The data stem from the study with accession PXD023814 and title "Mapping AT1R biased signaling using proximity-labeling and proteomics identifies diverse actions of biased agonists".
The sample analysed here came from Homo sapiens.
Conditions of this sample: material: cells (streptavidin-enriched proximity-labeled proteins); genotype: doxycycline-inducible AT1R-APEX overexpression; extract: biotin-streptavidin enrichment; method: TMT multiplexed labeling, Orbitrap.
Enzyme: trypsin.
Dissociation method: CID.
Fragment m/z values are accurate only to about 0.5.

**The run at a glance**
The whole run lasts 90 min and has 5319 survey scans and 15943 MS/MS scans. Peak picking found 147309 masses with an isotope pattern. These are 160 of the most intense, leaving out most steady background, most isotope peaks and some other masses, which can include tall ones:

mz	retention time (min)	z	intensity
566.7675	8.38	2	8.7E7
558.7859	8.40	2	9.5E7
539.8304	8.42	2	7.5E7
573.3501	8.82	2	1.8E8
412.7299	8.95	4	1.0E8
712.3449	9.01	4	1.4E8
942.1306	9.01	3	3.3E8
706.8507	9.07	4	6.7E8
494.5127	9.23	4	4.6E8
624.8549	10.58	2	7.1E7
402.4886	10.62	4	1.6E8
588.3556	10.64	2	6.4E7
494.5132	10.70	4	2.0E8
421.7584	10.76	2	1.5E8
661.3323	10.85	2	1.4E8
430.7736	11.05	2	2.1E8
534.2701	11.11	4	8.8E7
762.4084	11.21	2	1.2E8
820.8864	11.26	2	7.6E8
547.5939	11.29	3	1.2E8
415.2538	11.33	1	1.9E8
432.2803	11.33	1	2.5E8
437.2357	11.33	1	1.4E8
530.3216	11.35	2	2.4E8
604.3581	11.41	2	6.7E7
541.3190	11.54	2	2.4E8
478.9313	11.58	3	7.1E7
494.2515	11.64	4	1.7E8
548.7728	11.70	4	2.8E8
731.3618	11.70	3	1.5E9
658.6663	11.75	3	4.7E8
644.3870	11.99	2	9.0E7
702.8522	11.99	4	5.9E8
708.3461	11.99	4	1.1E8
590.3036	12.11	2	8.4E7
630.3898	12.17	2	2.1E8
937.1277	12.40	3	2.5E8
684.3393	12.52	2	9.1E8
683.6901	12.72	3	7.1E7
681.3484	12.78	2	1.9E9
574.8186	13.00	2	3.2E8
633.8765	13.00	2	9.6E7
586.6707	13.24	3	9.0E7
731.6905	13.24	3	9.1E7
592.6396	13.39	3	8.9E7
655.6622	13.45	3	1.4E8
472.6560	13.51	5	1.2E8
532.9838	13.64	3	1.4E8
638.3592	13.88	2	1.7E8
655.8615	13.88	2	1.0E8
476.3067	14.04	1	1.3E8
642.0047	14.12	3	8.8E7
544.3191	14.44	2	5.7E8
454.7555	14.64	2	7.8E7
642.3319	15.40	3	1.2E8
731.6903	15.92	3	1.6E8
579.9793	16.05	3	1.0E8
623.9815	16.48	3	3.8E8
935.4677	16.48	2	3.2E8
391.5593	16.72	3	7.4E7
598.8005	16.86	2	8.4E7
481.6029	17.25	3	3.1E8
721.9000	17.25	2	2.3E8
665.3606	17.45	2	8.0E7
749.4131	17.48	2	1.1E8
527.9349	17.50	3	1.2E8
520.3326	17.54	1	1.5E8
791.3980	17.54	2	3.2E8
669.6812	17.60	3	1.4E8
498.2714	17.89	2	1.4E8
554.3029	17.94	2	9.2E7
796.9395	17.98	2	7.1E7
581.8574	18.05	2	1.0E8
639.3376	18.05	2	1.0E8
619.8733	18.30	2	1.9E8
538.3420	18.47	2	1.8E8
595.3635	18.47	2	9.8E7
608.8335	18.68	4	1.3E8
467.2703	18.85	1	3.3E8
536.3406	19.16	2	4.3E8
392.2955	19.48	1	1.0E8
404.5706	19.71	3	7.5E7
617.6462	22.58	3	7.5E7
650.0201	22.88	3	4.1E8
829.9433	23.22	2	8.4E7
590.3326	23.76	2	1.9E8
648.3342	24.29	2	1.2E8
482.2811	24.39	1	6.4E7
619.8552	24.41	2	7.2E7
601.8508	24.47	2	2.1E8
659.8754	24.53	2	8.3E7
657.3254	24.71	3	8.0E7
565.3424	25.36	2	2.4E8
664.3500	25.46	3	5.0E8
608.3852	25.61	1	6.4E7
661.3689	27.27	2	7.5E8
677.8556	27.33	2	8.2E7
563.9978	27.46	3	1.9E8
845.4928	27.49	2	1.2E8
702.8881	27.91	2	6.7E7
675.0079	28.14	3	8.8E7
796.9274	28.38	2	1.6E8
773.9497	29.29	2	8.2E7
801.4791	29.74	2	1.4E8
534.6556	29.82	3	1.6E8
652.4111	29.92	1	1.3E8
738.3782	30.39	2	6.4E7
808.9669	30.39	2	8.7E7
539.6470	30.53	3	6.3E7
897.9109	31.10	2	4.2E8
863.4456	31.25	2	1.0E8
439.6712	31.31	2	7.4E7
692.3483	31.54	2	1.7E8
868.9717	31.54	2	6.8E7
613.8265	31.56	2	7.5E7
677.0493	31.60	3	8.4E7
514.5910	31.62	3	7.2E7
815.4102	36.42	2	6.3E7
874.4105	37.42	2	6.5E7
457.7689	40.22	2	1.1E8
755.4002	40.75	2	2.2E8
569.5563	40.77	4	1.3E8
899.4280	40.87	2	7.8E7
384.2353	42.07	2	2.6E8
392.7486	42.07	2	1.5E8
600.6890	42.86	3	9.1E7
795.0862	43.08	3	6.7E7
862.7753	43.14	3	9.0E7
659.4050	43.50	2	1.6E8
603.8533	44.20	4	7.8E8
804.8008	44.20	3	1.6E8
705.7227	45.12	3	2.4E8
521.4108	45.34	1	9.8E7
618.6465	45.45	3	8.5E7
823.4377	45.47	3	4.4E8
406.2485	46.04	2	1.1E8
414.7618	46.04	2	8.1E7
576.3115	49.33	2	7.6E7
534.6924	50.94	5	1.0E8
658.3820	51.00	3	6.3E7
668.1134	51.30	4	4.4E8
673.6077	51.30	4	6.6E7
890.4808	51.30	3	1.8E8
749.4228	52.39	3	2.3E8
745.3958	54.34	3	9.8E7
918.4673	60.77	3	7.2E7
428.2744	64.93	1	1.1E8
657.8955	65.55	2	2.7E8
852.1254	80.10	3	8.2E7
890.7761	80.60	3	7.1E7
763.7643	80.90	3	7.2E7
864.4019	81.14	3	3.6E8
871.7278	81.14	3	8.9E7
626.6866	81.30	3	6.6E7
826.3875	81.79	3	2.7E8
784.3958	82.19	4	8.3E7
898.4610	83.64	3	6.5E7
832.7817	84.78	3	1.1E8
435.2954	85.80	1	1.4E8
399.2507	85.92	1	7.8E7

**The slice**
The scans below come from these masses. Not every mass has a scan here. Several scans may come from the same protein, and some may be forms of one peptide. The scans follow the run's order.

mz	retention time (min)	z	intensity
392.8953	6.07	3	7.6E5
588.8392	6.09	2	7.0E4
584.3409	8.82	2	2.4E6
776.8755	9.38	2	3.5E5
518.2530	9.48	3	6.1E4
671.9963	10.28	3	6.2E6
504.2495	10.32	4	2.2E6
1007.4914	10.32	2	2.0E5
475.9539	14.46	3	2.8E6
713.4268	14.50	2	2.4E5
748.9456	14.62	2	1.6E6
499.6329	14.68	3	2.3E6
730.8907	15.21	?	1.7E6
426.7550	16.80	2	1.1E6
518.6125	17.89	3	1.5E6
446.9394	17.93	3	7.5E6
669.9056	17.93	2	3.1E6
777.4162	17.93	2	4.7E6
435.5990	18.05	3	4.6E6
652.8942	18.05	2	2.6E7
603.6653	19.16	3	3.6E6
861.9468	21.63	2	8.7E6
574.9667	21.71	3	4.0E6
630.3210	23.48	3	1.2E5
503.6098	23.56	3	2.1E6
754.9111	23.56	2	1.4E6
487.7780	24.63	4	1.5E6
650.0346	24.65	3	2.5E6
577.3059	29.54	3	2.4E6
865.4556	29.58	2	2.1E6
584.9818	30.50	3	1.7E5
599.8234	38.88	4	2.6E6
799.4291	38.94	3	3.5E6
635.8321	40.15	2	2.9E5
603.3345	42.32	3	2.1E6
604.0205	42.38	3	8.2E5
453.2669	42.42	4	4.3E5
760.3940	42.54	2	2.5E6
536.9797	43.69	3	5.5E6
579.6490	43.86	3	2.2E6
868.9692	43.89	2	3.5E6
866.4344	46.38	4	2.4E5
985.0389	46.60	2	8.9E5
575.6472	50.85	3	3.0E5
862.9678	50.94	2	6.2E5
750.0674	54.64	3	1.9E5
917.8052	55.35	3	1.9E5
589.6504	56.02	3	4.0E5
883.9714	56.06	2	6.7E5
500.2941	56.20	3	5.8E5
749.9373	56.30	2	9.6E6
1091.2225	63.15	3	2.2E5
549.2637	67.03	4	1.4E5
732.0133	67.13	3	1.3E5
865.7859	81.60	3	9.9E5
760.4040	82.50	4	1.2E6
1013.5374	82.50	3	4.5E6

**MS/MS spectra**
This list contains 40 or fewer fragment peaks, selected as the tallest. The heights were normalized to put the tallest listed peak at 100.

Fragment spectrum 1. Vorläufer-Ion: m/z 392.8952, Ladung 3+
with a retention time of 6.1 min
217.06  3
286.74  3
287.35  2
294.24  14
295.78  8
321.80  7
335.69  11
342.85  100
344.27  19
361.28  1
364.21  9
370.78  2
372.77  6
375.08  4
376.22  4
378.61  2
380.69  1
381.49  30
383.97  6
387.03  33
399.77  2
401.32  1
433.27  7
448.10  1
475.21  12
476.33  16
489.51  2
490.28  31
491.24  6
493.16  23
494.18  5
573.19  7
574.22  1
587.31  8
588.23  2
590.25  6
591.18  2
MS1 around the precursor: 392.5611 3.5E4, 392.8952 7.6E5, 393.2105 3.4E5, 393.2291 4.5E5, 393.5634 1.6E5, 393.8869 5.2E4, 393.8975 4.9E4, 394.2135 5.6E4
Fragment annotation:
376.22	y1
433.27	y2
217.06	y2^2
490.28	y3
587.31	y4
294.24	y4^2
342.85	y5^2
399.77	y6^2
493.16	b4
590.25	b5
295.78	b5^2
344.27	b6^2
372.77	b7^2
475.21	b4-18
573.19	b5-17
387.03	p-18^3
491.24	y3+i
494.18	b4+i
574.22	b5-17+i
588.23	y4+i
591.18	b5+i
Match: QHLNPPGGK[TMT6plex]
Probability correct: 99%
Protein: Jupiter microtubule associated homolog 2 (JPT2, Q9H910)

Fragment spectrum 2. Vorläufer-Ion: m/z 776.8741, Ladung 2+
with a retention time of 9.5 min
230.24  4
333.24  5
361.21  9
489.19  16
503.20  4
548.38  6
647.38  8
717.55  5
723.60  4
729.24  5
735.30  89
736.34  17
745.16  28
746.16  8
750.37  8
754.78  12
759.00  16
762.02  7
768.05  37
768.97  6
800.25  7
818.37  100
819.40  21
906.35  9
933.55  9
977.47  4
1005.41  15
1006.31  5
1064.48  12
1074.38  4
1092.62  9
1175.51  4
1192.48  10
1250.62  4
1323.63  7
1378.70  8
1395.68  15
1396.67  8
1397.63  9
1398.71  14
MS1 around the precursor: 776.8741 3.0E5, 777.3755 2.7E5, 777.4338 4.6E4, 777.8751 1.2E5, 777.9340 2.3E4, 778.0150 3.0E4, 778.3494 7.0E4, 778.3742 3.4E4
Fragment annotation:
548.38	y5
647.38	y6
818.37	y8
933.55	y9
1064.48	y10
1192.48	y11
361.21	b1
489.19	b2
735.30	b4
906.35	b6
1005.41	b7
1092.62	b8
1250.62	b10
1378.70	b11
800.25	y8-18
1175.51	y11-17
1074.38	b8-18
333.24	a1
977.47	a7
768.05	p-18^2
736.34	b4+i
819.40	y8+i
1006.31	b7+i
Match: [TMT6plex]-MQMDGNVSGTQR
Probability correct: 99%
Protein: Liprin-alpha-1 (PPFIA1, Q13136)

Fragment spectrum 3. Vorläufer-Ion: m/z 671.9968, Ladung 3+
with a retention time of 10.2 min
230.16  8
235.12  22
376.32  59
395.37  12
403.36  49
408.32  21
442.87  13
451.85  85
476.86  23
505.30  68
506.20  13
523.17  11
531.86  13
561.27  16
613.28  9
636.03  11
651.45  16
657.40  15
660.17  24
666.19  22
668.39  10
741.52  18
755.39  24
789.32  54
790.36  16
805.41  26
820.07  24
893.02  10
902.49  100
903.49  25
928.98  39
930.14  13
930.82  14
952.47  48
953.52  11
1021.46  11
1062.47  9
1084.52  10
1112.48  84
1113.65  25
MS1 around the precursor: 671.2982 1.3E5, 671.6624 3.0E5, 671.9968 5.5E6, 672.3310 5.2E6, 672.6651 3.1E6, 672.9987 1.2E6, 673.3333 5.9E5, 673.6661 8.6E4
Fragment annotation:
376.32	y1
505.30	y2
668.39	y3
805.41	y4
403.36	y4^2
902.49	y5
451.85	y5^2
1062.47	y6
531.86	y6^2
613.28	y7^2
561.27	b3
789.32	b5
395.37	b5^2
952.47	b6
476.86	b6^2
1112.48	b7
755.39	b10^2
820.07	b11^2
657.40	b4-18
666.19	p-18^3
506.20	y2+i
790.36	b5+i
903.49	y5+i
953.52	b6+i
1113.65	b7+i
Match: [TMT6plex]-TTENNYC[Carbamidomethyl]PHYEK[TMT6plex]
Probability correct: 99%
Protein: Ephrin-B1 (EFNB1, P98172)

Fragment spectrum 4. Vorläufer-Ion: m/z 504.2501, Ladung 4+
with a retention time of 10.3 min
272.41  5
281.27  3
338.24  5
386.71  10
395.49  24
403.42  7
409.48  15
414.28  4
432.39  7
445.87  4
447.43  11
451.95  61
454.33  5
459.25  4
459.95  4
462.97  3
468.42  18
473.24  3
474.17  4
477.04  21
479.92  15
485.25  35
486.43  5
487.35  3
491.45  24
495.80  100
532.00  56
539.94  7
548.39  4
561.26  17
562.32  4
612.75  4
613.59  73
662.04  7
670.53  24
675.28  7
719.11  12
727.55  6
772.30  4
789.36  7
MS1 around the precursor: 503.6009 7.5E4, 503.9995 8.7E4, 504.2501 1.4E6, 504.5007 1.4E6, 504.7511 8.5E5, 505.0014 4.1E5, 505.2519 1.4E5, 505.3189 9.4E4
Same neutral mass as scan 3, at another charge and at about the same time. Shared peaks include that scan's b3, b5, b6^2, y5^2, y6^2 and y7^2.
Fragment annotation:
451.95	y5^2
532.00	y6^2
613.59	y7^2
409.48	y7^3
670.53	y8^2
447.43	y8^3
727.55	y9^2
485.25	y9^3
432.39	b2
561.26	b3
675.28	b4
789.36	b5
477.04	b6^2
414.28	b2-18
772.30	b5-17
562.32	b3+i
Match: [TMT6plex]-TTENNYC[Carbamidomethyl]PHYEK[TMT6plex]
Probability correct: 99%
Protein: Ephrin-B1 (EFNB1, P98172)

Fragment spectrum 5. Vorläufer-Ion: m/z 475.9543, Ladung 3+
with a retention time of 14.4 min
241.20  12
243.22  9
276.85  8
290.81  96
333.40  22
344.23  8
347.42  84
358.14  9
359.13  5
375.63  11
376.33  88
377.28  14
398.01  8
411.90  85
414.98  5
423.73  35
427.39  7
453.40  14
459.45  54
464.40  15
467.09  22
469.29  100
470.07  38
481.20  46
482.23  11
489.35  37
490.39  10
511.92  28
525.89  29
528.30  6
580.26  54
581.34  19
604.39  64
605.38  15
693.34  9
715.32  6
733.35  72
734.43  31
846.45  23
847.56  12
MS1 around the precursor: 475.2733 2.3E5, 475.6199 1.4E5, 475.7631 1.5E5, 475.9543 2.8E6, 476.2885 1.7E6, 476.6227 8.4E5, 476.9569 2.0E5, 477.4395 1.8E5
Fragment annotation:
376.33	y1
489.35	y2
604.39	y3
733.35	y4
846.45	y5
423.73	y5^2
344.23	b1
481.20	b2
241.20	b2^2
580.26	b3
290.81	b3^2
693.34	b4
347.42	b4^2
411.90	b5^2
469.29	b6^2
525.89	b7^2
715.32	y4-18
464.40	y6-18^2
358.14	y4-18^2 or y1-18
377.28	y1+i
482.23	b2+i
490.39	y2+i
581.34	b3+i
605.38	y3+i
734.43	y4+i
847.56	y5+i
Match: [TMT6plex]-NHVIEDIK[TMT6plex]
Probability correct: 99%
Protein: DEP domain-containing protein 1B (DEPDC1B, Q8WUY9) (or a close relative)

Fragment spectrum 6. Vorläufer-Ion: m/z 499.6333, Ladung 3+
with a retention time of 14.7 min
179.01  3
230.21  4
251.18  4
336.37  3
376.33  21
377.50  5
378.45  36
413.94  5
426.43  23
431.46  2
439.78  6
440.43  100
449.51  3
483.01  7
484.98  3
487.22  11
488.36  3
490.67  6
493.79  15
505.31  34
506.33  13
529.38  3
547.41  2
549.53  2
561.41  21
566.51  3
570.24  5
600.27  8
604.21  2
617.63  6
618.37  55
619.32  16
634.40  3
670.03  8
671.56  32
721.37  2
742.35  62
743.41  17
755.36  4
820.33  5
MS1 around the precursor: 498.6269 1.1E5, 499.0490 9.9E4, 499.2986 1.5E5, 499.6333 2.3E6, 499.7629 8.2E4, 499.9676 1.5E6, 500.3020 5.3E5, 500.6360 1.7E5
Fragment annotation:
376.33	y1
505.31	y2
618.37	y3
755.36	y4
378.45	y4^2
413.94	y5^2
449.51	y6^2
484.98	y7^2
529.38	b3
600.27	b4
671.56	b5
336.37	b5^2
742.35	b6
440.43	b7^2
561.41	b9^2
487.22	y2-18
493.79	p-18^3
377.50	y1+i
488.36	y2-18+i
506.33	y2+i
619.32	y3+i
743.41	b6+i
Match: [TMT6plex]-EVAAAAHLEK[TMT6plex]
Probability correct: 99%
Protein: Phosphoprotein associated with glycosphingolipid-enriched microdomains 1 (PAG1, Q9NWQ8)

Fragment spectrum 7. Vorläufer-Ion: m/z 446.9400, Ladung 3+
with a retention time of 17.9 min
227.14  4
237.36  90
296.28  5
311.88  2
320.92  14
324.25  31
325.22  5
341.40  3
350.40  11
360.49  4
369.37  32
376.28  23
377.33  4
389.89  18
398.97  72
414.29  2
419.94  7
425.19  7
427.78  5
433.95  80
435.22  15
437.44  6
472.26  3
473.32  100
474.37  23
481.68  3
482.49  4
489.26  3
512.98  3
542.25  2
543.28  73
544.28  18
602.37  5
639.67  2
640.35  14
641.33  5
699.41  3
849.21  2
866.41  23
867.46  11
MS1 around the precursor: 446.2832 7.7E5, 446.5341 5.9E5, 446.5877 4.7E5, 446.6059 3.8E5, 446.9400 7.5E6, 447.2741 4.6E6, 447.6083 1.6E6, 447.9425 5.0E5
Fragment annotation:
376.28	y1
473.32	y2
237.36	y2^2
602.37	y3
699.41	y4
350.40	y4^2
398.97	y5^2
414.29	b2
543.28	b3
640.35	b4
320.92	b4^2
369.37	b5^2
866.41	b6
433.95	b6^2
482.49	b7^2
389.89	y5-18^2
377.33	y1+i
474.37	y2+i
544.28	b3+i
641.33	b4+i
867.46	b6+i
Match: [TMT6plex]-ALEPPEPK[TMT6plex]
Probability correct: 99%
Protein: Cell division control protein 42 homolog (CDC42, P60953)

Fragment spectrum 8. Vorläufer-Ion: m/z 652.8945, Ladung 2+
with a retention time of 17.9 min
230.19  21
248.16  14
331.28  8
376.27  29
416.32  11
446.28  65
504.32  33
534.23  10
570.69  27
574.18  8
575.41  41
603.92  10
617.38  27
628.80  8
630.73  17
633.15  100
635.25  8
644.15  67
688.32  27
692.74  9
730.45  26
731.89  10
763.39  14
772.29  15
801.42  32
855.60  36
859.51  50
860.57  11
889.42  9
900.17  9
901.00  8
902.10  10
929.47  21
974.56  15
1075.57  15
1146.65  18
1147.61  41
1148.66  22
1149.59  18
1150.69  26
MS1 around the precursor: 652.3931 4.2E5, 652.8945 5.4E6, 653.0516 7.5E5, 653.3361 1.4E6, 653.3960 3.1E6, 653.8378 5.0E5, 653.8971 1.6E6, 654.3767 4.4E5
Fragment annotation:
376.27	y1
504.32	y2
617.38	y3
730.45	y4
859.51	y5
974.56	y6
331.28	b1
446.28	b2
575.41	b3
688.32	b4
801.42	b5
929.47	b6
644.15	p-18^2
860.57	y5+i
Match: [TMT6plex]-TDELIQK[TMT6plex]
Probability correct: 99%
Protein: ATP-binding cassette sub-family C member 4 (ABCC4, O15439)

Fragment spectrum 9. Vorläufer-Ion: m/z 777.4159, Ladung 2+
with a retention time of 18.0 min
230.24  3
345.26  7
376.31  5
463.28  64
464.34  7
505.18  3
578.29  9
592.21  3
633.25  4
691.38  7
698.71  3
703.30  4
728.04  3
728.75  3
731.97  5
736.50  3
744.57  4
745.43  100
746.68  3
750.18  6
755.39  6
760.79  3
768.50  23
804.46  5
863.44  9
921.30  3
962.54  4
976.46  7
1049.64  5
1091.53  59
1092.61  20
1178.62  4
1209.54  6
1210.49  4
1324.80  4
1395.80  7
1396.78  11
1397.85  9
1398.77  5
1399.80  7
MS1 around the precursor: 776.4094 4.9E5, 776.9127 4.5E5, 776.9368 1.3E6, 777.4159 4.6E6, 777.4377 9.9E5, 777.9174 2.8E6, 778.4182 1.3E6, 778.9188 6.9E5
Fragment annotation:
376.31	y1
463.28	y2
578.29	y3
691.38	y4
804.46	y5
962.54	y7
1049.64	y8
1209.54	y9
345.26	b1
505.18	b2
592.21	b3
750.18	b5
863.44	b6
976.46	b7
1091.53	b8
1178.62	b9
768.50	p-18^2
464.34	y2+i
1092.61	b8+i
1210.49	y9+i
Match: [TMT6plex]-DC[Carbamidomethyl]SGTLLDSK[TMT6plex]
Probability correct: 99%
Protein: Netrin receptor UNC5B (UNC5B, Q8IZJ1)

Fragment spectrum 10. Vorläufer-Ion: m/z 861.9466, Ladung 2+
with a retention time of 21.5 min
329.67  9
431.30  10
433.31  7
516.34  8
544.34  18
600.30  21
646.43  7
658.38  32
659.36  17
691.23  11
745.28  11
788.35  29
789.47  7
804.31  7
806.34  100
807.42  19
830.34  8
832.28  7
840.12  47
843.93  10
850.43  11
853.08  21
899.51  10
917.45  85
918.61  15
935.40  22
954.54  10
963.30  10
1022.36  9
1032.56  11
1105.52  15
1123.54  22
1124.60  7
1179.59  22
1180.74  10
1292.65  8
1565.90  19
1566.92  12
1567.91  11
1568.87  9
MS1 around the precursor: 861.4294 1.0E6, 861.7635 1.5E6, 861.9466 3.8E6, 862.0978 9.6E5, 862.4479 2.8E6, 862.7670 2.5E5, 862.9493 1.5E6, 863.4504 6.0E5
Fragment annotation:
600.30	y5
917.45	y8
1032.56	y9
1179.59	y10
1292.65	y11
431.30	b3
544.34	b4
691.23	b5
806.34	b6
935.40	b7
1022.36	b8
1123.54	b9
899.51	y8-18
1105.52	b9-18
516.34	a4
788.35	b6-18 or y7
853.08	p-18^2
807.42	b6+i
918.61	y8+i
1124.60	b9+i
1180.74	y10+i
Match: [TMT6plex]-GSGIFDESTPVQTR
Probability correct: 99%
Protein: Jupiter microtubule associated homolog 2 (JPT2, Q9H910)

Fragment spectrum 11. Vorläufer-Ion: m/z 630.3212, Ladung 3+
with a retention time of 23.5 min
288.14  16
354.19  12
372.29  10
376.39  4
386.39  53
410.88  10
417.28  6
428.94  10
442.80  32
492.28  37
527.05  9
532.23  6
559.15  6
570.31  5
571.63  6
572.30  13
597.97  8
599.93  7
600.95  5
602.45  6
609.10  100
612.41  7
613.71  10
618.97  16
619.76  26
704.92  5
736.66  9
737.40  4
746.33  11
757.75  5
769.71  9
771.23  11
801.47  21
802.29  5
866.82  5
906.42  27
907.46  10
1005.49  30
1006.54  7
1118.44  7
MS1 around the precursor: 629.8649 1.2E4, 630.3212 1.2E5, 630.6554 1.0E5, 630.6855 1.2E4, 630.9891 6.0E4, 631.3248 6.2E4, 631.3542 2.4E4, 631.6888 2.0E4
Fragment annotation:
288.14	y2
417.28	y3
532.23	y4
746.33	y6
906.42	y7
1005.49	y8
1118.44	y9
771.23	b4
386.39	b4^2
442.80	b5^2
492.28	b6^2
572.30	b7^2
736.66	b10^2
801.47	b11^2
907.46	y7+i
1006.54	y8+i
Match: [TMT6plex]-M[Oxidation]QEHIVC[Carbamidomethyl]LTDEIR
Probability correct: 99%
Protein: Centrosomal protein of 97 kDa (CEP97, Q8IW35)

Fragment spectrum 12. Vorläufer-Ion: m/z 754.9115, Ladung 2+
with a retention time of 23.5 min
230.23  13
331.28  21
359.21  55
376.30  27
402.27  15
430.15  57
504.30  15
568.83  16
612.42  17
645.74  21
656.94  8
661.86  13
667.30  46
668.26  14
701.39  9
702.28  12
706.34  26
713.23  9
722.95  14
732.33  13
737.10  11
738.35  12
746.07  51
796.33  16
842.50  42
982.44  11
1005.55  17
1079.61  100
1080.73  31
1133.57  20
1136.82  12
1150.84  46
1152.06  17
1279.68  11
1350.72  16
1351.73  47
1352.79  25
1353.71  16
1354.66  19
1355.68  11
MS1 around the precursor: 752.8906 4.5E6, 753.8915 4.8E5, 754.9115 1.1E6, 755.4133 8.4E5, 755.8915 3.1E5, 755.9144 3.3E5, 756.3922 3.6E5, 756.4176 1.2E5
Fragment annotation:
376.30	y1
504.30	y2
667.30	y3
796.33	y4
982.44	y5
1079.61	y6
1150.84	y7
359.21	b1
430.15	b2
713.23	b4
842.50	b5
1005.55	b6
1133.57	b7
331.28	a1
402.27	a2
746.07	p-18^2
668.26	y3+i
1080.73	y6+i
Match: [TMT6plex]-EAPWEYQK[TMT6plex]
Probability correct: 99%
Protein: ATP-binding cassette sub-family C member 4 (ABCC4, O15439)

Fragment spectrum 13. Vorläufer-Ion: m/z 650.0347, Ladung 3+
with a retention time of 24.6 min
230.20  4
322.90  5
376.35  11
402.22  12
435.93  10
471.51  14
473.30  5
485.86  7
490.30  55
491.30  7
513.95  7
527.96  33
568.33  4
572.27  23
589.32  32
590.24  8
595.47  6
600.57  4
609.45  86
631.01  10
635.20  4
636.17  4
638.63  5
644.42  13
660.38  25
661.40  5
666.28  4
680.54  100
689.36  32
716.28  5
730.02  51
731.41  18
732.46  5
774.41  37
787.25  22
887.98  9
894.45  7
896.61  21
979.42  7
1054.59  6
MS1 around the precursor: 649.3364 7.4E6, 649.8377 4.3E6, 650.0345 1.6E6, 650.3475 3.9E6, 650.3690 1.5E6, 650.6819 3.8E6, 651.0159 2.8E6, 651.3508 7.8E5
Fragment annotation:
376.35	y1
490.30	y2
589.32	y3
660.38	y4
731.41	y5
894.45	y6
435.93	b5^2
471.51	b6^2
1054.59	b7
527.96	b7^2
609.45	b8^2
680.54	b10^2
730.02	b11^2
787.25	b12^2
473.30	y2-17
572.27	y3-17
595.47	y9-18^2
491.30	y2+i
590.24	y3+i
661.40	y4+i
732.46	y5+i
Match: [TMT6plex]-REEPEALYAAVNK[TMT6plex]
Probability correct: 99%
Protein: Intersectin-2 (ITSN2, Q9NZM3)

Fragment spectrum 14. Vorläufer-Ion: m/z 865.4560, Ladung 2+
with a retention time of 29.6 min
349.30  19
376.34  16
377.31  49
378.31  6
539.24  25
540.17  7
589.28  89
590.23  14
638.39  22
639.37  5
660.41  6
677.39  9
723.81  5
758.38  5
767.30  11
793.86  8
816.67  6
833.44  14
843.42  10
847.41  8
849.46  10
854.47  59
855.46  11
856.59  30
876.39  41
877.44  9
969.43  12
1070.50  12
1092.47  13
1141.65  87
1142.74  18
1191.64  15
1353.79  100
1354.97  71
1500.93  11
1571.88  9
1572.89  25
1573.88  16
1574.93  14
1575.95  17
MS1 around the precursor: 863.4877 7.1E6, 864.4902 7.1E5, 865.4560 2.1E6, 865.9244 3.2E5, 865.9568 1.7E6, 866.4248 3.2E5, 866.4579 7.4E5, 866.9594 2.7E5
Fragment annotation:
376.34	y1
539.24	y2
638.39	y3
767.30	y4
854.47	y5
969.43	y6
1070.50	y7
1141.65	y8
1353.79	y10
677.39	y10^2
377.31	b1
589.28	b3
660.41	b4
876.39	b6
1092.47	b8
1191.64	b9
349.30	a1
856.59	p-18^2
378.31	b1+i
540.17	y2+i
590.23	b3+i
639.37	y3+i
855.46	y5+i
877.44	b6+i
1142.74	y8+i
1354.97	y10+i
Match: [TMT6plex]-FPDATDSEVYK[TMT6plex]
Probability correct: 99%
Protein: Ras GTPase-activating-like protein IQGAP3 (IQGAP3, Q86VI3)

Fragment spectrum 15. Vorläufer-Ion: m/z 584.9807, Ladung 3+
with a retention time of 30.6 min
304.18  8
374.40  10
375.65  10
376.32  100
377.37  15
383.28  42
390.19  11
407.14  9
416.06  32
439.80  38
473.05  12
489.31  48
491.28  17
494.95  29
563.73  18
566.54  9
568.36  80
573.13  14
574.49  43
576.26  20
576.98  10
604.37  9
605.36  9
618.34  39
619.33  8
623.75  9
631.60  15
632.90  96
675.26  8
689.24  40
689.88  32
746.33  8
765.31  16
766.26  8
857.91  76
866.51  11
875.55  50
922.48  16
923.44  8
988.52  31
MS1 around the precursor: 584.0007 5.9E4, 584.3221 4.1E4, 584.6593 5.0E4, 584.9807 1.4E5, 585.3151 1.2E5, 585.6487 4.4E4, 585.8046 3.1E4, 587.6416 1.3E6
Fragment annotation:
376.32	y1
489.31	y2
618.34	y3
765.31	y4
383.28	y4^2
439.80	y5^2
746.33	b4
875.55	b5
988.52	b6
494.95	b6^2
568.36	b7^2
632.90	b8^2
689.24	b9^2
623.75	b8-18^2
605.36	a3
377.37	y1+i
619.33	y3+i
766.26	y4+i
Match: [TMT6plex]-QC[Carbamidomethyl]DLEIM[Oxidation]EIK[TMT6plex]
Probability correct: 99%
Protein: Intersectin-2 (ITSN2, Q9NZM3)

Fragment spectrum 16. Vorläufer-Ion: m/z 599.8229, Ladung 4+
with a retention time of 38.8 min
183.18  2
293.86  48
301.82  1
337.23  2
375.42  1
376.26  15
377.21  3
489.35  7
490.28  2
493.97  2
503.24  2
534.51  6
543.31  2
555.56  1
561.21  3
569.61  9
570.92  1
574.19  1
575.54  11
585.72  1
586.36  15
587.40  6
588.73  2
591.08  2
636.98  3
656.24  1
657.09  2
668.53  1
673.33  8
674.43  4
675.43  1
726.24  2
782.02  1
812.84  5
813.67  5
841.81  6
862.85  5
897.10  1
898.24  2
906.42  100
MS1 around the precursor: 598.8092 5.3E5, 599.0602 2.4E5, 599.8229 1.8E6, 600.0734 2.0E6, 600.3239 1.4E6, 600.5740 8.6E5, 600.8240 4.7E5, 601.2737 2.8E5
Fragment annotation:
376.26	y1
489.35	y2
586.36	y3
293.86	y3^2
575.54	y13^3
503.24	b2
673.33	b4
812.84	b12^2
906.42	b14^2
569.61	y13-18^3 or y13-17^3
377.21	y1+i
490.28	y2+i
587.40	y3+i
674.43	b4+i
Match: [TMT6plex]-C[Carbamidomethyl]IVAPDTVIHC[Carbamidomethyl]EGEPIK[TMT6plex]
Probability correct: 99%
Protein: Transitional endoplasmic reticulum ATPase (VCP, P55072)

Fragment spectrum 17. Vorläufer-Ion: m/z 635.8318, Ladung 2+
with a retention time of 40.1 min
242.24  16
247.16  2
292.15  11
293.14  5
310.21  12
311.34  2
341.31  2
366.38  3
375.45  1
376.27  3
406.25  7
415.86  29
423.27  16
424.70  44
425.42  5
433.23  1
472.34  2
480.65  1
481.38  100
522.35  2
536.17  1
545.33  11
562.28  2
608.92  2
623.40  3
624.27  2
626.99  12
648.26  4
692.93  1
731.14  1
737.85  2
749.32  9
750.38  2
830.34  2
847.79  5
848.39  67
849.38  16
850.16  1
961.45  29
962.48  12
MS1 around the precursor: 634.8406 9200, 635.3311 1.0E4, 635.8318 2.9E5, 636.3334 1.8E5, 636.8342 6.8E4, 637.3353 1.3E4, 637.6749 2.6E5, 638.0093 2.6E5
Fragment annotation:
310.21	y2
423.27	y3
522.35	y4
623.40	y5
648.26	b4
749.32	b5
848.39	b6
961.45	b7
292.15	y2-18
406.25	y3-17
626.99	p-18^2
750.38	b5+i
849.38	b6+i
962.48	b7+i
Match: [TMT6plex]-SAMETVLQY
Probability correct: 99%
Protein: Supervillin (SVIL, O95425)

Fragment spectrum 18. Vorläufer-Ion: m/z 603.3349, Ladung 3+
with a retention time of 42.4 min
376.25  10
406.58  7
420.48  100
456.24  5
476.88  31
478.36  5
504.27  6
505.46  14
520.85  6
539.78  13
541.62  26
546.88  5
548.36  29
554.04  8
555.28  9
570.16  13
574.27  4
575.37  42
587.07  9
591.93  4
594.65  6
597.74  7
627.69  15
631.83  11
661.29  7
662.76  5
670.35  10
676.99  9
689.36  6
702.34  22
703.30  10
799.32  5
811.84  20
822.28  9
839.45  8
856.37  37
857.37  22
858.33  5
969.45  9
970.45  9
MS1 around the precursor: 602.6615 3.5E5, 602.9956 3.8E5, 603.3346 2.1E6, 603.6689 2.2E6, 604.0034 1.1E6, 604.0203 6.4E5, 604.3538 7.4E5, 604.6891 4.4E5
Fragment annotation:
456.24	y4
555.28	y5
670.35	y6
799.32	y7
856.37	y8
969.45	y9
554.04	y10^2
702.34	b4
839.45	b5
420.48	b5^2
476.88	b6^2
505.46	b7^2
570.16	b8^2
627.69	b9^2
676.99	b10^2
811.84	b12^2
703.30	b4+i
857.37	y8+i
Match: [TMT6plex]-VFPEHIGEDVLRPA
Probability correct: 99%
Protein: KIF-binding protein (KIFBP, Q96EK5)

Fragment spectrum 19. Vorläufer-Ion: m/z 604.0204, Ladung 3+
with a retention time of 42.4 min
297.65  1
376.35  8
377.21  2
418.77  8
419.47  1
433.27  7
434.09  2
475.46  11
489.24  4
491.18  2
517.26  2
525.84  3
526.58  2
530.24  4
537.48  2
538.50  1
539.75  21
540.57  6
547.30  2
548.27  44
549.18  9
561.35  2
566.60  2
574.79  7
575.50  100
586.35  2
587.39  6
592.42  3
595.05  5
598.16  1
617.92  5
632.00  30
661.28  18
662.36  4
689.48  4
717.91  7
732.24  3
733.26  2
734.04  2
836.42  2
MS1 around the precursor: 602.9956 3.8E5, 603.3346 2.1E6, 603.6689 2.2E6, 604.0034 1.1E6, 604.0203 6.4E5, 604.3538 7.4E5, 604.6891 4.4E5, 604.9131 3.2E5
Fragment annotation:
376.35	y1
433.27	y2
548.27	y3
661.28	y4
732.24	y5
418.77	b5^2
475.46	b6^2
539.75	b7^2
575.50	b8^2
632.00	b9^2
717.91	b11^2
530.24	y3-18
377.21	y1+i
434.09	y2+i
549.18	y3+i
662.36	y4+i
733.26	y5+i
Match: [TMT6plex]-NLHLELEALN[Deamidated]GK[TMT6plex]
Probability correct: 98%
Protein: Intersectin-2 (ITSN2, Q9NZM3)

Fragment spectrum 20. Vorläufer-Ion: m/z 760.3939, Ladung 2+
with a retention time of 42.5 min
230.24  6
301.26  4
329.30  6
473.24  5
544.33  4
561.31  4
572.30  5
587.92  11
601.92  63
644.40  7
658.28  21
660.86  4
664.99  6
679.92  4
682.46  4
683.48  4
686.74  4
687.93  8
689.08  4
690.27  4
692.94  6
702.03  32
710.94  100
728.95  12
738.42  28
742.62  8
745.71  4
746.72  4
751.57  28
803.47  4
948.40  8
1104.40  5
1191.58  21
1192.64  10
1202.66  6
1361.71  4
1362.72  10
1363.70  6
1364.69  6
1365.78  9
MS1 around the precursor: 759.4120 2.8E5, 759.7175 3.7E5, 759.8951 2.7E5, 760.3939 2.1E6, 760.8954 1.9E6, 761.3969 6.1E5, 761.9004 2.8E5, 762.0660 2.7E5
Fragment annotation:
948.40	y6
301.26	b1
572.30	b4
544.33	a4
658.28	a5
751.57	p-18^2
Match: [TMT6plex]-AGDVNMDDPK[TMT6plex]
Probability correct: 95%
Protein: G2 and S phase-expressed protein 1 (GTSE1, Q9NYZ3)

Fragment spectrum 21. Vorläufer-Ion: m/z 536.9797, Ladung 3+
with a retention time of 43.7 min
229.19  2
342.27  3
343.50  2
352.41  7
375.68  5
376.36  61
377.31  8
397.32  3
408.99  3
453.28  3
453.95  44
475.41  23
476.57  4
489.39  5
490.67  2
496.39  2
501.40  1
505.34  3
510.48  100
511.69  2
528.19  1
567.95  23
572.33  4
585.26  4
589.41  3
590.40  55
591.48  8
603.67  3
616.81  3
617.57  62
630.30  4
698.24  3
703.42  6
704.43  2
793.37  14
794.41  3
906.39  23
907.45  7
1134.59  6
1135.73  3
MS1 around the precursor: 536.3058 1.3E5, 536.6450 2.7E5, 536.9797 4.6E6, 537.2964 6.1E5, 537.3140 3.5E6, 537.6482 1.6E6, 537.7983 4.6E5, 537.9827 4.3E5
Fragment annotation:
376.36	y1
793.37	y5
397.32	y5^2
453.95	y6^2
510.48	y7^2
377.31	b1
590.40	b3
703.42	b4
408.99	b5^2
617.57	b9^2
572.33	b3-18
704.43	b4+i
794.41	y5+i
Match: [TMT6plex]-M[Oxidation]VNILMANTK[TMT6plex]
Probability correct: 90%
Protein: TOG array regulator of axonemal microtubules protein 2 (TOGARAM2, Q6ZUX3)

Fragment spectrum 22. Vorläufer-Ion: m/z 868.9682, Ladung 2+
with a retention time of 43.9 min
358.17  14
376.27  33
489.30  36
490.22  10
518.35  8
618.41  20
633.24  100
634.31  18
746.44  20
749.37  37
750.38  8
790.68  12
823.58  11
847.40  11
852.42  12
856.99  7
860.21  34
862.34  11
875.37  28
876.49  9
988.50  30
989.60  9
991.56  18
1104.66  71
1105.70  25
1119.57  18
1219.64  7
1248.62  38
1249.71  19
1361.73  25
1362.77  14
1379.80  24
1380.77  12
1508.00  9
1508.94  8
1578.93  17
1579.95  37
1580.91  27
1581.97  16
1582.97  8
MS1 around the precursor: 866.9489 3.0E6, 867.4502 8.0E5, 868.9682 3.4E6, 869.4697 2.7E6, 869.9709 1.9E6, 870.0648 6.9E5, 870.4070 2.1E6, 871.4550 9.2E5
Compared with scan 15, this peptide measures about 16.00 Da lighter. The peaks in common include scan 15's b4, b5, b6, y1, y2 and y3. Moved by the same mass: that scan's y4 to 749.37.
Fragment annotation:
376.27	y1
489.30	y2
618.41	y3
749.37	y4
991.56	y6
1104.66	y7
1219.64	y8
1379.80	y9
358.17	b1
518.35	b2
633.24	b3
746.44	b4
875.37	b5
988.50	b6
1119.57	b7
1248.62	b8
847.40	a5
1361.73	b9 or y9-18
860.21	p-18^2
634.31	b3+i
750.38	y4+i
876.49	b5+i
989.60	b6+i
1105.70	y7+i
1249.71	b8+i
1380.77	y9+i
Match: [TMT6plex]-QC[Carbamidomethyl]DLEIMEIK[TMT6plex]
Probability correct: 99%
Protein: Intersectin-2 (ITSN2, Q9NZM3)

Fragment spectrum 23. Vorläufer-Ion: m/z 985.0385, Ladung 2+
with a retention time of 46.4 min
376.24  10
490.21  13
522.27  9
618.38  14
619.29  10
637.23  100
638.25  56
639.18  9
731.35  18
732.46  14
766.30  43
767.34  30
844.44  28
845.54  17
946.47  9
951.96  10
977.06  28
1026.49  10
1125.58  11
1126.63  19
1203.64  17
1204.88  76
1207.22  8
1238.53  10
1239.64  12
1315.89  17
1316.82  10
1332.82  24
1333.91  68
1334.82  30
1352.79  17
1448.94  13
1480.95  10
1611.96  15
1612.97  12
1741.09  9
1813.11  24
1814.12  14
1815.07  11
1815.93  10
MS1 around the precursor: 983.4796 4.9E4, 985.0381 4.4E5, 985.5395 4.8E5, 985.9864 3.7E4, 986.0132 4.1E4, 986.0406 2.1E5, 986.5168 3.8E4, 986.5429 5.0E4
Fragment annotation:
376.24	y1
490.21	y2
618.38	y3
731.35	y4
844.44	y5
1203.64	y8
1332.82	y9
522.27	b2
637.23	b3
766.30	b4
1026.49	b6
1125.58	b7
1238.53	b8
638.25	b3+i
845.54	y5+i
Match: [TMT6plex]-EYDEPYVLLQNK[TMT6plex]
Probability correct: 99%
Protein: ATP-binding cassette sub-family C member 4 (ABCC4, O15439)

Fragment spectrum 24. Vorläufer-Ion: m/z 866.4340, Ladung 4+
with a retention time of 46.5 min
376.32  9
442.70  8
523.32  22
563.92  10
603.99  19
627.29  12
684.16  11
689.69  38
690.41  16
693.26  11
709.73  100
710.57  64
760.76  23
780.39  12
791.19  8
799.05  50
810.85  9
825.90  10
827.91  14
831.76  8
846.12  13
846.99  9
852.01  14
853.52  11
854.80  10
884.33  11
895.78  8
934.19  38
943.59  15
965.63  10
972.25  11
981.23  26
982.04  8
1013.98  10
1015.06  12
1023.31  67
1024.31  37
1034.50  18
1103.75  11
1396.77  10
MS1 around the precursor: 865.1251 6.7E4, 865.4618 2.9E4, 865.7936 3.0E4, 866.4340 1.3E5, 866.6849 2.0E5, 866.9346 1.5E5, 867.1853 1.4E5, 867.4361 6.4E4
Fragment annotation:
376.32	y1
523.32	y2
693.26	y4
780.39	y5
603.99	y8^2
709.73	y10^2
934.19	y14^2
442.70	b4^2
627.29	b8^2
684.16	b9^2
799.05	b11^2
827.91	b12^2
965.63	b14^2
1023.31	b15^2
1013.98	b15-18^2
884.33	b4 or b13^2
Match: [TMT6plex]-AK[TMT6plex]PEGALQNNDGLYDPDC[Carbamidomethyl]DESGLFK[TMT6plex] + a sodium ion in place of a proton (+21.982 Da) (site open)
Probability correct: 90%
Protein: Epithelial cell adhesion molecule (EPCAM, P16422)

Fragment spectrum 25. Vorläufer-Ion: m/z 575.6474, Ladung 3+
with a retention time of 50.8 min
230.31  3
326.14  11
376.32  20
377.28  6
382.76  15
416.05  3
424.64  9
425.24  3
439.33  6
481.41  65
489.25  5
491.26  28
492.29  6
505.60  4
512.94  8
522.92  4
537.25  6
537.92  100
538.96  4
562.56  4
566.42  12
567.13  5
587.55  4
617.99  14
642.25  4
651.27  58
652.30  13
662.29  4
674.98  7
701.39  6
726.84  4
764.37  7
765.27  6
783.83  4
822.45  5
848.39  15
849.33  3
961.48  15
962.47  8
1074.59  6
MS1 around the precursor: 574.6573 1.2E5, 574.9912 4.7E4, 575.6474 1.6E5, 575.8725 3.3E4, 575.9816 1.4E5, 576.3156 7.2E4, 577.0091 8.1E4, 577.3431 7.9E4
Fragment annotation:
376.32	y1
491.26	y2
651.27	y3
764.37	y4
382.76	y4^2
439.33	y5^2
512.94	y6^2
701.39	b5
848.39	b6
424.64	b6^2
961.48	b7
481.41	b7^2
1074.59	b8
537.92	b8^2
617.99	b9^2
326.14	b2-18 or y3^2
377.28	y1+i
492.29	y2+i
652.30	y3+i
849.33	b6+i
962.47	b7+i
Match: [TMT6plex]-GGDEIFLLC[Carbamidomethyl]DK[TMT6plex]
Probability correct: 99%
Protein: Transcription factor p65 (RELA, Q04206) (or a close relative)

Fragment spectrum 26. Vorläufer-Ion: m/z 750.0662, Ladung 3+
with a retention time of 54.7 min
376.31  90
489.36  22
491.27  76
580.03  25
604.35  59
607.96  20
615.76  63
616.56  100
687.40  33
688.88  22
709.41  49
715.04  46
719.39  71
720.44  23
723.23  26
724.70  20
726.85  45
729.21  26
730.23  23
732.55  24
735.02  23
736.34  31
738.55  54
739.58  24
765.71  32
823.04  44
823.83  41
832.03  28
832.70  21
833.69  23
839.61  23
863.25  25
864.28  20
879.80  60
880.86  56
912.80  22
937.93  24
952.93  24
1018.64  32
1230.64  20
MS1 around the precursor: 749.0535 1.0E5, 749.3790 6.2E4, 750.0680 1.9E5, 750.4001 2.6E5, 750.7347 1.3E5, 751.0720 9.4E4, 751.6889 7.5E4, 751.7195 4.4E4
Fragment annotation:
376.31	y1
491.27	y2
604.35	y3
719.39	y4
1018.64	y7
1230.64	b9
615.76	b9^2
765.71	b12^2
823.04	b13^2
879.80	b14^2
720.44	y4+i
Match: [TMT6plex]-AQLSMQDNIGELDLDK[TMT6plex]
Probability correct: 90%
Protein: KIF-binding protein (KIFBP, Q96EK5)

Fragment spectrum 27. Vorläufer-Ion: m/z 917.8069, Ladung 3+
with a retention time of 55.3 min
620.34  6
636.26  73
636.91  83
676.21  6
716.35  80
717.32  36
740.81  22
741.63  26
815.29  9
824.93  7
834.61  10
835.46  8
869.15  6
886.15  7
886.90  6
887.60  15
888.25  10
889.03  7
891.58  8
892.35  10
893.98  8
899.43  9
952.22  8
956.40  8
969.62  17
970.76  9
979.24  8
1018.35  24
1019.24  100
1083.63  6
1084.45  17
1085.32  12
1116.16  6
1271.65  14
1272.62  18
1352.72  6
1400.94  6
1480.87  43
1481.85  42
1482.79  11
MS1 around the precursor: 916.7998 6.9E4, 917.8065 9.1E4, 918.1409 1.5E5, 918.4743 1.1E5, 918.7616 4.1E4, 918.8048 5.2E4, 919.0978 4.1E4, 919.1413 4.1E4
Fragment annotation:
716.35	y6
815.29	y7
1271.65	y11
636.26	y11^2
1400.94	y12
834.61	y15^2
892.35	y16^2
969.62	b6
1084.45	b7
676.21	b10^2
1480.87	b11
740.81	b11^2
887.60	b14^2
1018.35	b16^2
717.32	y6+i
970.76	b6+i
1085.32	b7+i
1481.85	b11+i
Match: [TMT6plex]-HELC[Carbamidomethyl]LSDPGLEPPVYVPPPSYR
Probability correct: 90%
Protein: Junctional cadherin 5-associated protein (JCAD, Q9P266)

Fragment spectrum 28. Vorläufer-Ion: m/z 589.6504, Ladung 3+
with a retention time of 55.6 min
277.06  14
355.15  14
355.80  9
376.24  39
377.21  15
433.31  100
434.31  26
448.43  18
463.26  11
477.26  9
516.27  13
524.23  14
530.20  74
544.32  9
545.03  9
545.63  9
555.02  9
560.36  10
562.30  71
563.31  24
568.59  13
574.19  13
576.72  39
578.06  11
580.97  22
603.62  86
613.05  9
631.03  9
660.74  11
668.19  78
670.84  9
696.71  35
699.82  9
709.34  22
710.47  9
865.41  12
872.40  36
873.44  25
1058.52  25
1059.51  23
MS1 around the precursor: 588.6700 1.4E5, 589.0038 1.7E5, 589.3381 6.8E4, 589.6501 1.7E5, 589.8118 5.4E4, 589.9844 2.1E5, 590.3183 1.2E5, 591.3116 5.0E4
Fragment annotation:
376.24	y1
433.31	y2
562.30	y3
709.34	y4
355.15	y4^2
448.43	y5^2
613.05	y8^2
872.40	b6
1058.52	b7
530.20	b7^2
603.62	b8^2
668.19	b9^2
696.71	b10^2
544.32	y3-18
434.31	y2+i
563.31	y3+i
710.47	y4+i
873.44	b6+i
Match: [TMT6plex]-ALEAEEWFEGK[TMT6plex]
Probability correct: 99%
Protein: Coronin-1C (CORO1C, Q9ULV4)

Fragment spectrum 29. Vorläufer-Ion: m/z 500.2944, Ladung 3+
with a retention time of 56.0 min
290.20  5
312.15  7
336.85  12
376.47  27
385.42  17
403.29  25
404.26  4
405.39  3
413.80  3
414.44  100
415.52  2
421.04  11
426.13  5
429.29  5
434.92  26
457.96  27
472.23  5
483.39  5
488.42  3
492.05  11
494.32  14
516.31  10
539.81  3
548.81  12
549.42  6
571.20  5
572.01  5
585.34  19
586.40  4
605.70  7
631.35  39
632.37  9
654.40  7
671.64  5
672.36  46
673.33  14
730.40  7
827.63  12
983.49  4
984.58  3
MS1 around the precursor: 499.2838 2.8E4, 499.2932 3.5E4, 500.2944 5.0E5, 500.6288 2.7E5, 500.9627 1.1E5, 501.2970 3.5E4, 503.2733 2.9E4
Fragment annotation:
290.20	y2
403.29	y3
516.31	y4
631.35	y5
730.40	y6
414.44	y7^2
457.96	y8^2
472.23	b2
585.34	b3
672.36	b4
336.85	b4^2
385.42	b5^2
434.92	b6^2
983.49	b7
548.81	b8^2
376.47	b5-18^2
483.39	b7-18^2
539.81	b8-18^2
494.32	p-18^3
404.26	y3+i
586.40	b3+i
632.37	y5+i
673.33	b4+i
984.58	b7+i
Match: [TMT6plex]-EILSPVDIIDR
Probability correct: 99%
Protein: Phospholipid phosphatase 3 (PLPP3, O14495)

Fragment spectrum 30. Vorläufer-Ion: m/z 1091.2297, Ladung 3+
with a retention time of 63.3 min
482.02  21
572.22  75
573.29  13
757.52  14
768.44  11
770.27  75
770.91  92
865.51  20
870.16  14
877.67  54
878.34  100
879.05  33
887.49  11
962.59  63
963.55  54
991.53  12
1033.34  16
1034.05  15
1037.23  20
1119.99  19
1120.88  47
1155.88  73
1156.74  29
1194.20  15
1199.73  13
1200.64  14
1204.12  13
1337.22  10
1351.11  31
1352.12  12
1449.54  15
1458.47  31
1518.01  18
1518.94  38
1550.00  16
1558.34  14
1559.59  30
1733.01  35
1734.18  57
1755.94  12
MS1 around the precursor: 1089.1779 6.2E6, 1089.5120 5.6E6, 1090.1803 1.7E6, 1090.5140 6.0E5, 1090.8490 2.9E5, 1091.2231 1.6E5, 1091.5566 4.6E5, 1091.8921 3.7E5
Fragment annotation:
572.22	y3
768.44	y5
865.51	y6
962.59	y7
482.02	y7^2
1033.34	y8
1518.01	y12
1037.23	y17^2
757.52	b5
1199.73	b9
878.34	b14^2
1119.99	b18^2
1155.88	b19^2
1204.12	b20^2
1351.11	b23^2
573.29	y3+i
Match: [TMT6plex]-QSVNVESILGNSC[Carbamidomethyl]DPEEEAPPPVPVK[TMT6plex] + a sodium ion in place of a proton (+21.982 Da) (site open)
Probability correct: 40%
Also possible: other (prob. 60%)
Protein: Phosphoprotein associated with glycosphingolipid-enriched microdomains 1 (PAG1, Q9NWQ8), if the peptide is right

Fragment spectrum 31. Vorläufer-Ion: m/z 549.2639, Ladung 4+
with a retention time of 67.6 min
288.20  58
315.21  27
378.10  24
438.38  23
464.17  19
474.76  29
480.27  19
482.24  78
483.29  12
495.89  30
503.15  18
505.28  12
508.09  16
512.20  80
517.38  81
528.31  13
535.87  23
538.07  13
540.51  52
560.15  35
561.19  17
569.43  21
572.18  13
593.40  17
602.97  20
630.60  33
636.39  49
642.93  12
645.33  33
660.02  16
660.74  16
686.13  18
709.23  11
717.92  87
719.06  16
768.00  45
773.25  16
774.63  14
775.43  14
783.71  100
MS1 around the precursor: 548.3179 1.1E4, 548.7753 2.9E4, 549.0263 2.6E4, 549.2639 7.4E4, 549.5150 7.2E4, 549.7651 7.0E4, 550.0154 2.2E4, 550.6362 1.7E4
Fragment annotation:
288.20	y2
645.33	y5
773.25	y6
602.97	y9^2
660.74	y10^2
717.92	y11^2
783.71	y12^2
482.24	b2
315.21	b3^2
438.38	b5^2
495.89	b6^2
569.43	b7^2
642.93	b8^2
474.76	b9^3
517.38	b10^3
636.39	b13^3
528.31	y4-18
464.17	b2-18
483.29	b2+i
Match: [TMT6plex]-DHFMDDFFHQVEEIR
Probability correct: 90%
Protein: Syntaxin-2 (STX2, P32856)

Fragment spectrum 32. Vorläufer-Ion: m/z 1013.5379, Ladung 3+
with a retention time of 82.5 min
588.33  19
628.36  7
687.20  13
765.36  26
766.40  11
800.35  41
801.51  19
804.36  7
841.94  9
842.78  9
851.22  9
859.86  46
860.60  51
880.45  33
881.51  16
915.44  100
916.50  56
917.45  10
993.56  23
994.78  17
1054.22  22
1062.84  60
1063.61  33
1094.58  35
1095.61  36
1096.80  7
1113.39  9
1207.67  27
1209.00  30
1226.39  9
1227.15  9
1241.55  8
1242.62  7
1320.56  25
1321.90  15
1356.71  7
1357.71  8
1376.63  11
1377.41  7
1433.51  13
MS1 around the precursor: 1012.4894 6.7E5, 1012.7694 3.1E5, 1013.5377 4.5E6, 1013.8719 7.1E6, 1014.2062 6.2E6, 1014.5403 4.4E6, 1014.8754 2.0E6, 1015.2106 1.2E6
Fragment annotation:
628.36	y5
765.36	y6
880.45	y7
993.56	y8
1094.58	y9
1207.67	y10
841.94	y14^2
1062.84	y18^2
1226.39	y21^2
588.33	b3
687.20	b4
800.35	b5
915.44	b6
1113.39	b8
1241.55	b9
1356.71	b10
859.86	b13^2
1376.63	b22^2
766.40	y6+i
801.51	b5+i
881.51	y7+i
1242.62	b9+i
1357.71	b10+i
Match: [TMT6plex]-NEDVIDPTQDTNFLLTIDHNLIIR
Probability correct: 99%
Protein: Netrin receptor UNC5B (UNC5B, Q8IZJ1)

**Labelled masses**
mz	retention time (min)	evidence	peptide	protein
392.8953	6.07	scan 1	QHLNPPGGK[TMT6plex]	JPT2
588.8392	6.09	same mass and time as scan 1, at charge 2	QHLNPPGGK[TMT6plex]	JPT2
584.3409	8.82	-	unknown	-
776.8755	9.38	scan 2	[TMT6plex]-MQMDGNVSGTQR	PPFIA1
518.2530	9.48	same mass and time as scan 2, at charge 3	[TMT6plex]-MQMDGNVSGTQR	PPFIA1
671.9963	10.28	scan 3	[TMT6plex]-TTENNYC[Carbamidomethyl]PHYEK[TMT6plex]	EFNB1
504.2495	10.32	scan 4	[TMT6plex]-TTENNYC[Carbamidomethyl]PHYEK[TMT6plex]	EFNB1
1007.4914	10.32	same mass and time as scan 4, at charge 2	[TMT6plex]-TTENNYC[Carbamidomethyl]PHYEK[TMT6plex]	EFNB1
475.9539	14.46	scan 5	[TMT6plex]-NHVIEDIK[TMT6plex]	DEPDC1B (or a close relative)
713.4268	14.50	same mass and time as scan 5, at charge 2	[TMT6plex]-NHVIEDIK[TMT6plex]	DEPDC1B (or a close relative)
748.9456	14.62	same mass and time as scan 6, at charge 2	[TMT6plex]-EVAAAAHLEK[TMT6plex]	PAG1
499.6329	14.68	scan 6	[TMT6plex]-EVAAAAHLEK[TMT6plex]	PAG1
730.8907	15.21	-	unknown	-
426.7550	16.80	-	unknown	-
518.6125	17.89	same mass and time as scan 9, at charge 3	[TMT6plex]-DC[Carbamidomethyl]SGTLLDSK[TMT6plex]	UNC5B
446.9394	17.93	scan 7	[TMT6plex]-ALEPPEPK[TMT6plex]	CDC42
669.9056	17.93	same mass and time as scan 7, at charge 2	[TMT6plex]-ALEPPEPK[TMT6plex]	CDC42
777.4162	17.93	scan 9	[TMT6plex]-DC[Carbamidomethyl]SGTLLDSK[TMT6plex]	UNC5B
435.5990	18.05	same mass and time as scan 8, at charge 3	[TMT6plex]-TDELIQK[TMT6plex]	ABCC4
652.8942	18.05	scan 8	[TMT6plex]-TDELIQK[TMT6plex]	ABCC4
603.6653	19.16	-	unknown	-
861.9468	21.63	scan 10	[TMT6plex]-GSGIFDESTPVQTR	JPT2
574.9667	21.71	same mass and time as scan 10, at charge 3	[TMT6plex]-GSGIFDESTPVQTR	JPT2
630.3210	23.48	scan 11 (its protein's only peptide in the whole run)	[TMT6plex]-M[Oxidation]QEHIVC[Carbamidomethyl]LTDEIR	CEP97 (rests on one peptide)
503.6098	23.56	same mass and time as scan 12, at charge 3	[TMT6plex]-EAPWEYQK[TMT6plex]	ABCC4
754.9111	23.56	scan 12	[TMT6plex]-EAPWEYQK[TMT6plex]	ABCC4
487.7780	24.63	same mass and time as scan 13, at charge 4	[TMT6plex]-REEPEALYAAVNK[TMT6plex]	ITSN2
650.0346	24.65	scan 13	[TMT6plex]-REEPEALYAAVNK[TMT6plex]	ITSN2
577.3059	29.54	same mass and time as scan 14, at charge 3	[TMT6plex]-FPDATDSEVYK[TMT6plex]	IQGAP3
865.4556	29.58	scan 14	[TMT6plex]-FPDATDSEVYK[TMT6plex]	IQGAP3
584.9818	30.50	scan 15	[TMT6plex]-QC[Carbamidomethyl]DLEIM[Oxidation]EIK[TMT6plex]	ITSN2
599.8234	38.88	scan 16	[TMT6plex]-C[Carbamidomethyl]IVAPDTVIHC[Carbamidomethyl]EGEPIK[TMT6plex]	VCP
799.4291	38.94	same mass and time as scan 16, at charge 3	[TMT6plex]-C[Carbamidomethyl]IVAPDTVIHC[Carbamidomethyl]EGEPIK[TMT6plex]	VCP
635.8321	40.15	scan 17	[TMT6plex]-SAMETVLQY	SVIL
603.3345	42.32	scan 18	[TMT6plex]-VFPEHIGEDVLRPA	KIFBP
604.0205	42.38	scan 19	[TMT6plex]-NLHLELEALN[Deamidated]GK[TMT6plex]	ITSN2
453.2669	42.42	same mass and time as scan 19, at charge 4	[TMT6plex]-NLHLELEALN[Deamidated]GK[TMT6plex]	ITSN2
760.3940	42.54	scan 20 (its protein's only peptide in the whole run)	[TMT6plex]-AGDVNMDDPK[TMT6plex]	GTSE1 (rests on one peptide)
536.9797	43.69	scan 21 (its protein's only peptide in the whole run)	[TMT6plex]-M[Oxidation]VNILMANTK[TMT6plex]	TOGARAM2 (rests on one peptide)
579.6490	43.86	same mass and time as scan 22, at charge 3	[TMT6plex]-QC[Carbamidomethyl]DLEIMEIK[TMT6plex]	ITSN2
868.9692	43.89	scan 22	[TMT6plex]-QC[Carbamidomethyl]DLEIMEIK[TMT6plex]	ITSN2
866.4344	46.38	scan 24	[TMT6plex]-AK[TMT6plex]PEGALQNNDGLYDPDC[Carbamidomethyl]DESGLFK[TMT6plex] and a sodium ion in place of a proton (+21.982 Da), position not fixed by the fragments	EPCAM
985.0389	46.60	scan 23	[TMT6plex]-EYDEPYVLLQNK[TMT6plex]	ABCC4
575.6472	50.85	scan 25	[TMT6plex]-GGDEIFLLC[Carbamidomethyl]DK[TMT6plex]	RELA (or a close relative)
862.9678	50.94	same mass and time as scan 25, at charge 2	[TMT6plex]-GGDEIFLLC[Carbamidomethyl]DK[TMT6plex]	RELA (or a close relative)
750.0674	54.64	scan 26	[TMT6plex]-AQLSMQDNIGELDLDK[TMT6plex]	KIFBP
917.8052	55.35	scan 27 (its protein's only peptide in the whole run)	[TMT6plex]-HELC[Carbamidomethyl]LSDPGLEPPVYVPPPSYR	JCAD (rests on one peptide)
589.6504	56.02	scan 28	[TMT6plex]-ALEAEEWFEGK[TMT6plex]	CORO1C
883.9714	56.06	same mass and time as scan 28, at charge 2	[TMT6plex]-ALEAEEWFEGK[TMT6plex]	CORO1C
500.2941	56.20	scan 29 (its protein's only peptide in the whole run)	[TMT6plex]-EILSPVDIIDR	PLPP3 (rests on one peptide)
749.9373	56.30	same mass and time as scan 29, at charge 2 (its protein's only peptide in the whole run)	[TMT6plex]-EILSPVDIIDR	PLPP3 (rests on one peptide)
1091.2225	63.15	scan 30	[TMT6plex]-QSVNVESILGNSC[Carbamidomethyl]DPEEEAPPPVPVK[TMT6plex] plus a sodium ion in place of a proton (+21.982 Da), site not determined (only a guess)	PAG1, if the peptide is right
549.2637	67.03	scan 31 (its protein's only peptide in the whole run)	[TMT6plex]-DHFMDDFFHQVEEIR	STX2 (rests on one peptide)
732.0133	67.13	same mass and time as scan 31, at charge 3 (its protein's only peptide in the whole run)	[TMT6plex]-DHFMDDFFHQVEEIR	STX2 (rests on one peptide)
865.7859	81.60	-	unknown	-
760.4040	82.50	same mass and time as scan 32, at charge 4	[TMT6plex]-NEDVIDPTQDTNFLLTIDHNLIIR	UNC5B
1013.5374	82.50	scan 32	[TMT6plex]-NEDVIDPTQDTNFLLTIDHNLIIR	UNC5B

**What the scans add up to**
- Scans 1 and 10: 2 peptides of Jupiter microtubule associated homolog 2 (JPT2, Q9H910). These scans cover residues 68-90 of its 190 residues.
- Scans 8, 12 and 23: 3 peptides of ATP-binding cassette sub-family C member 4 (ABCC4, O15439). These scans cover residues 1022-1029, 1211-1217 and 1254-1265 of its 1325 residues.
- Scans 9 and 32: 2 peptides of Netrin receptor UNC5B (UNC5B, Q8IZJ1). These scans cover residues 190-213 and 337-346 of its 945 residues.
- Scans 13, 15, 19 and 22: 3 peptides of Intersectin-2 (ITSN2, Q9NZM3). These scans cover residues 490-501, 529-538 and 961-973 of its 1697 residues.
- Scans 18 and 26: 2 peptides of KIF-binding protein (KIFBP, Q96EK5). These scans cover residues 325-340 and 530-543 of its 621 residues.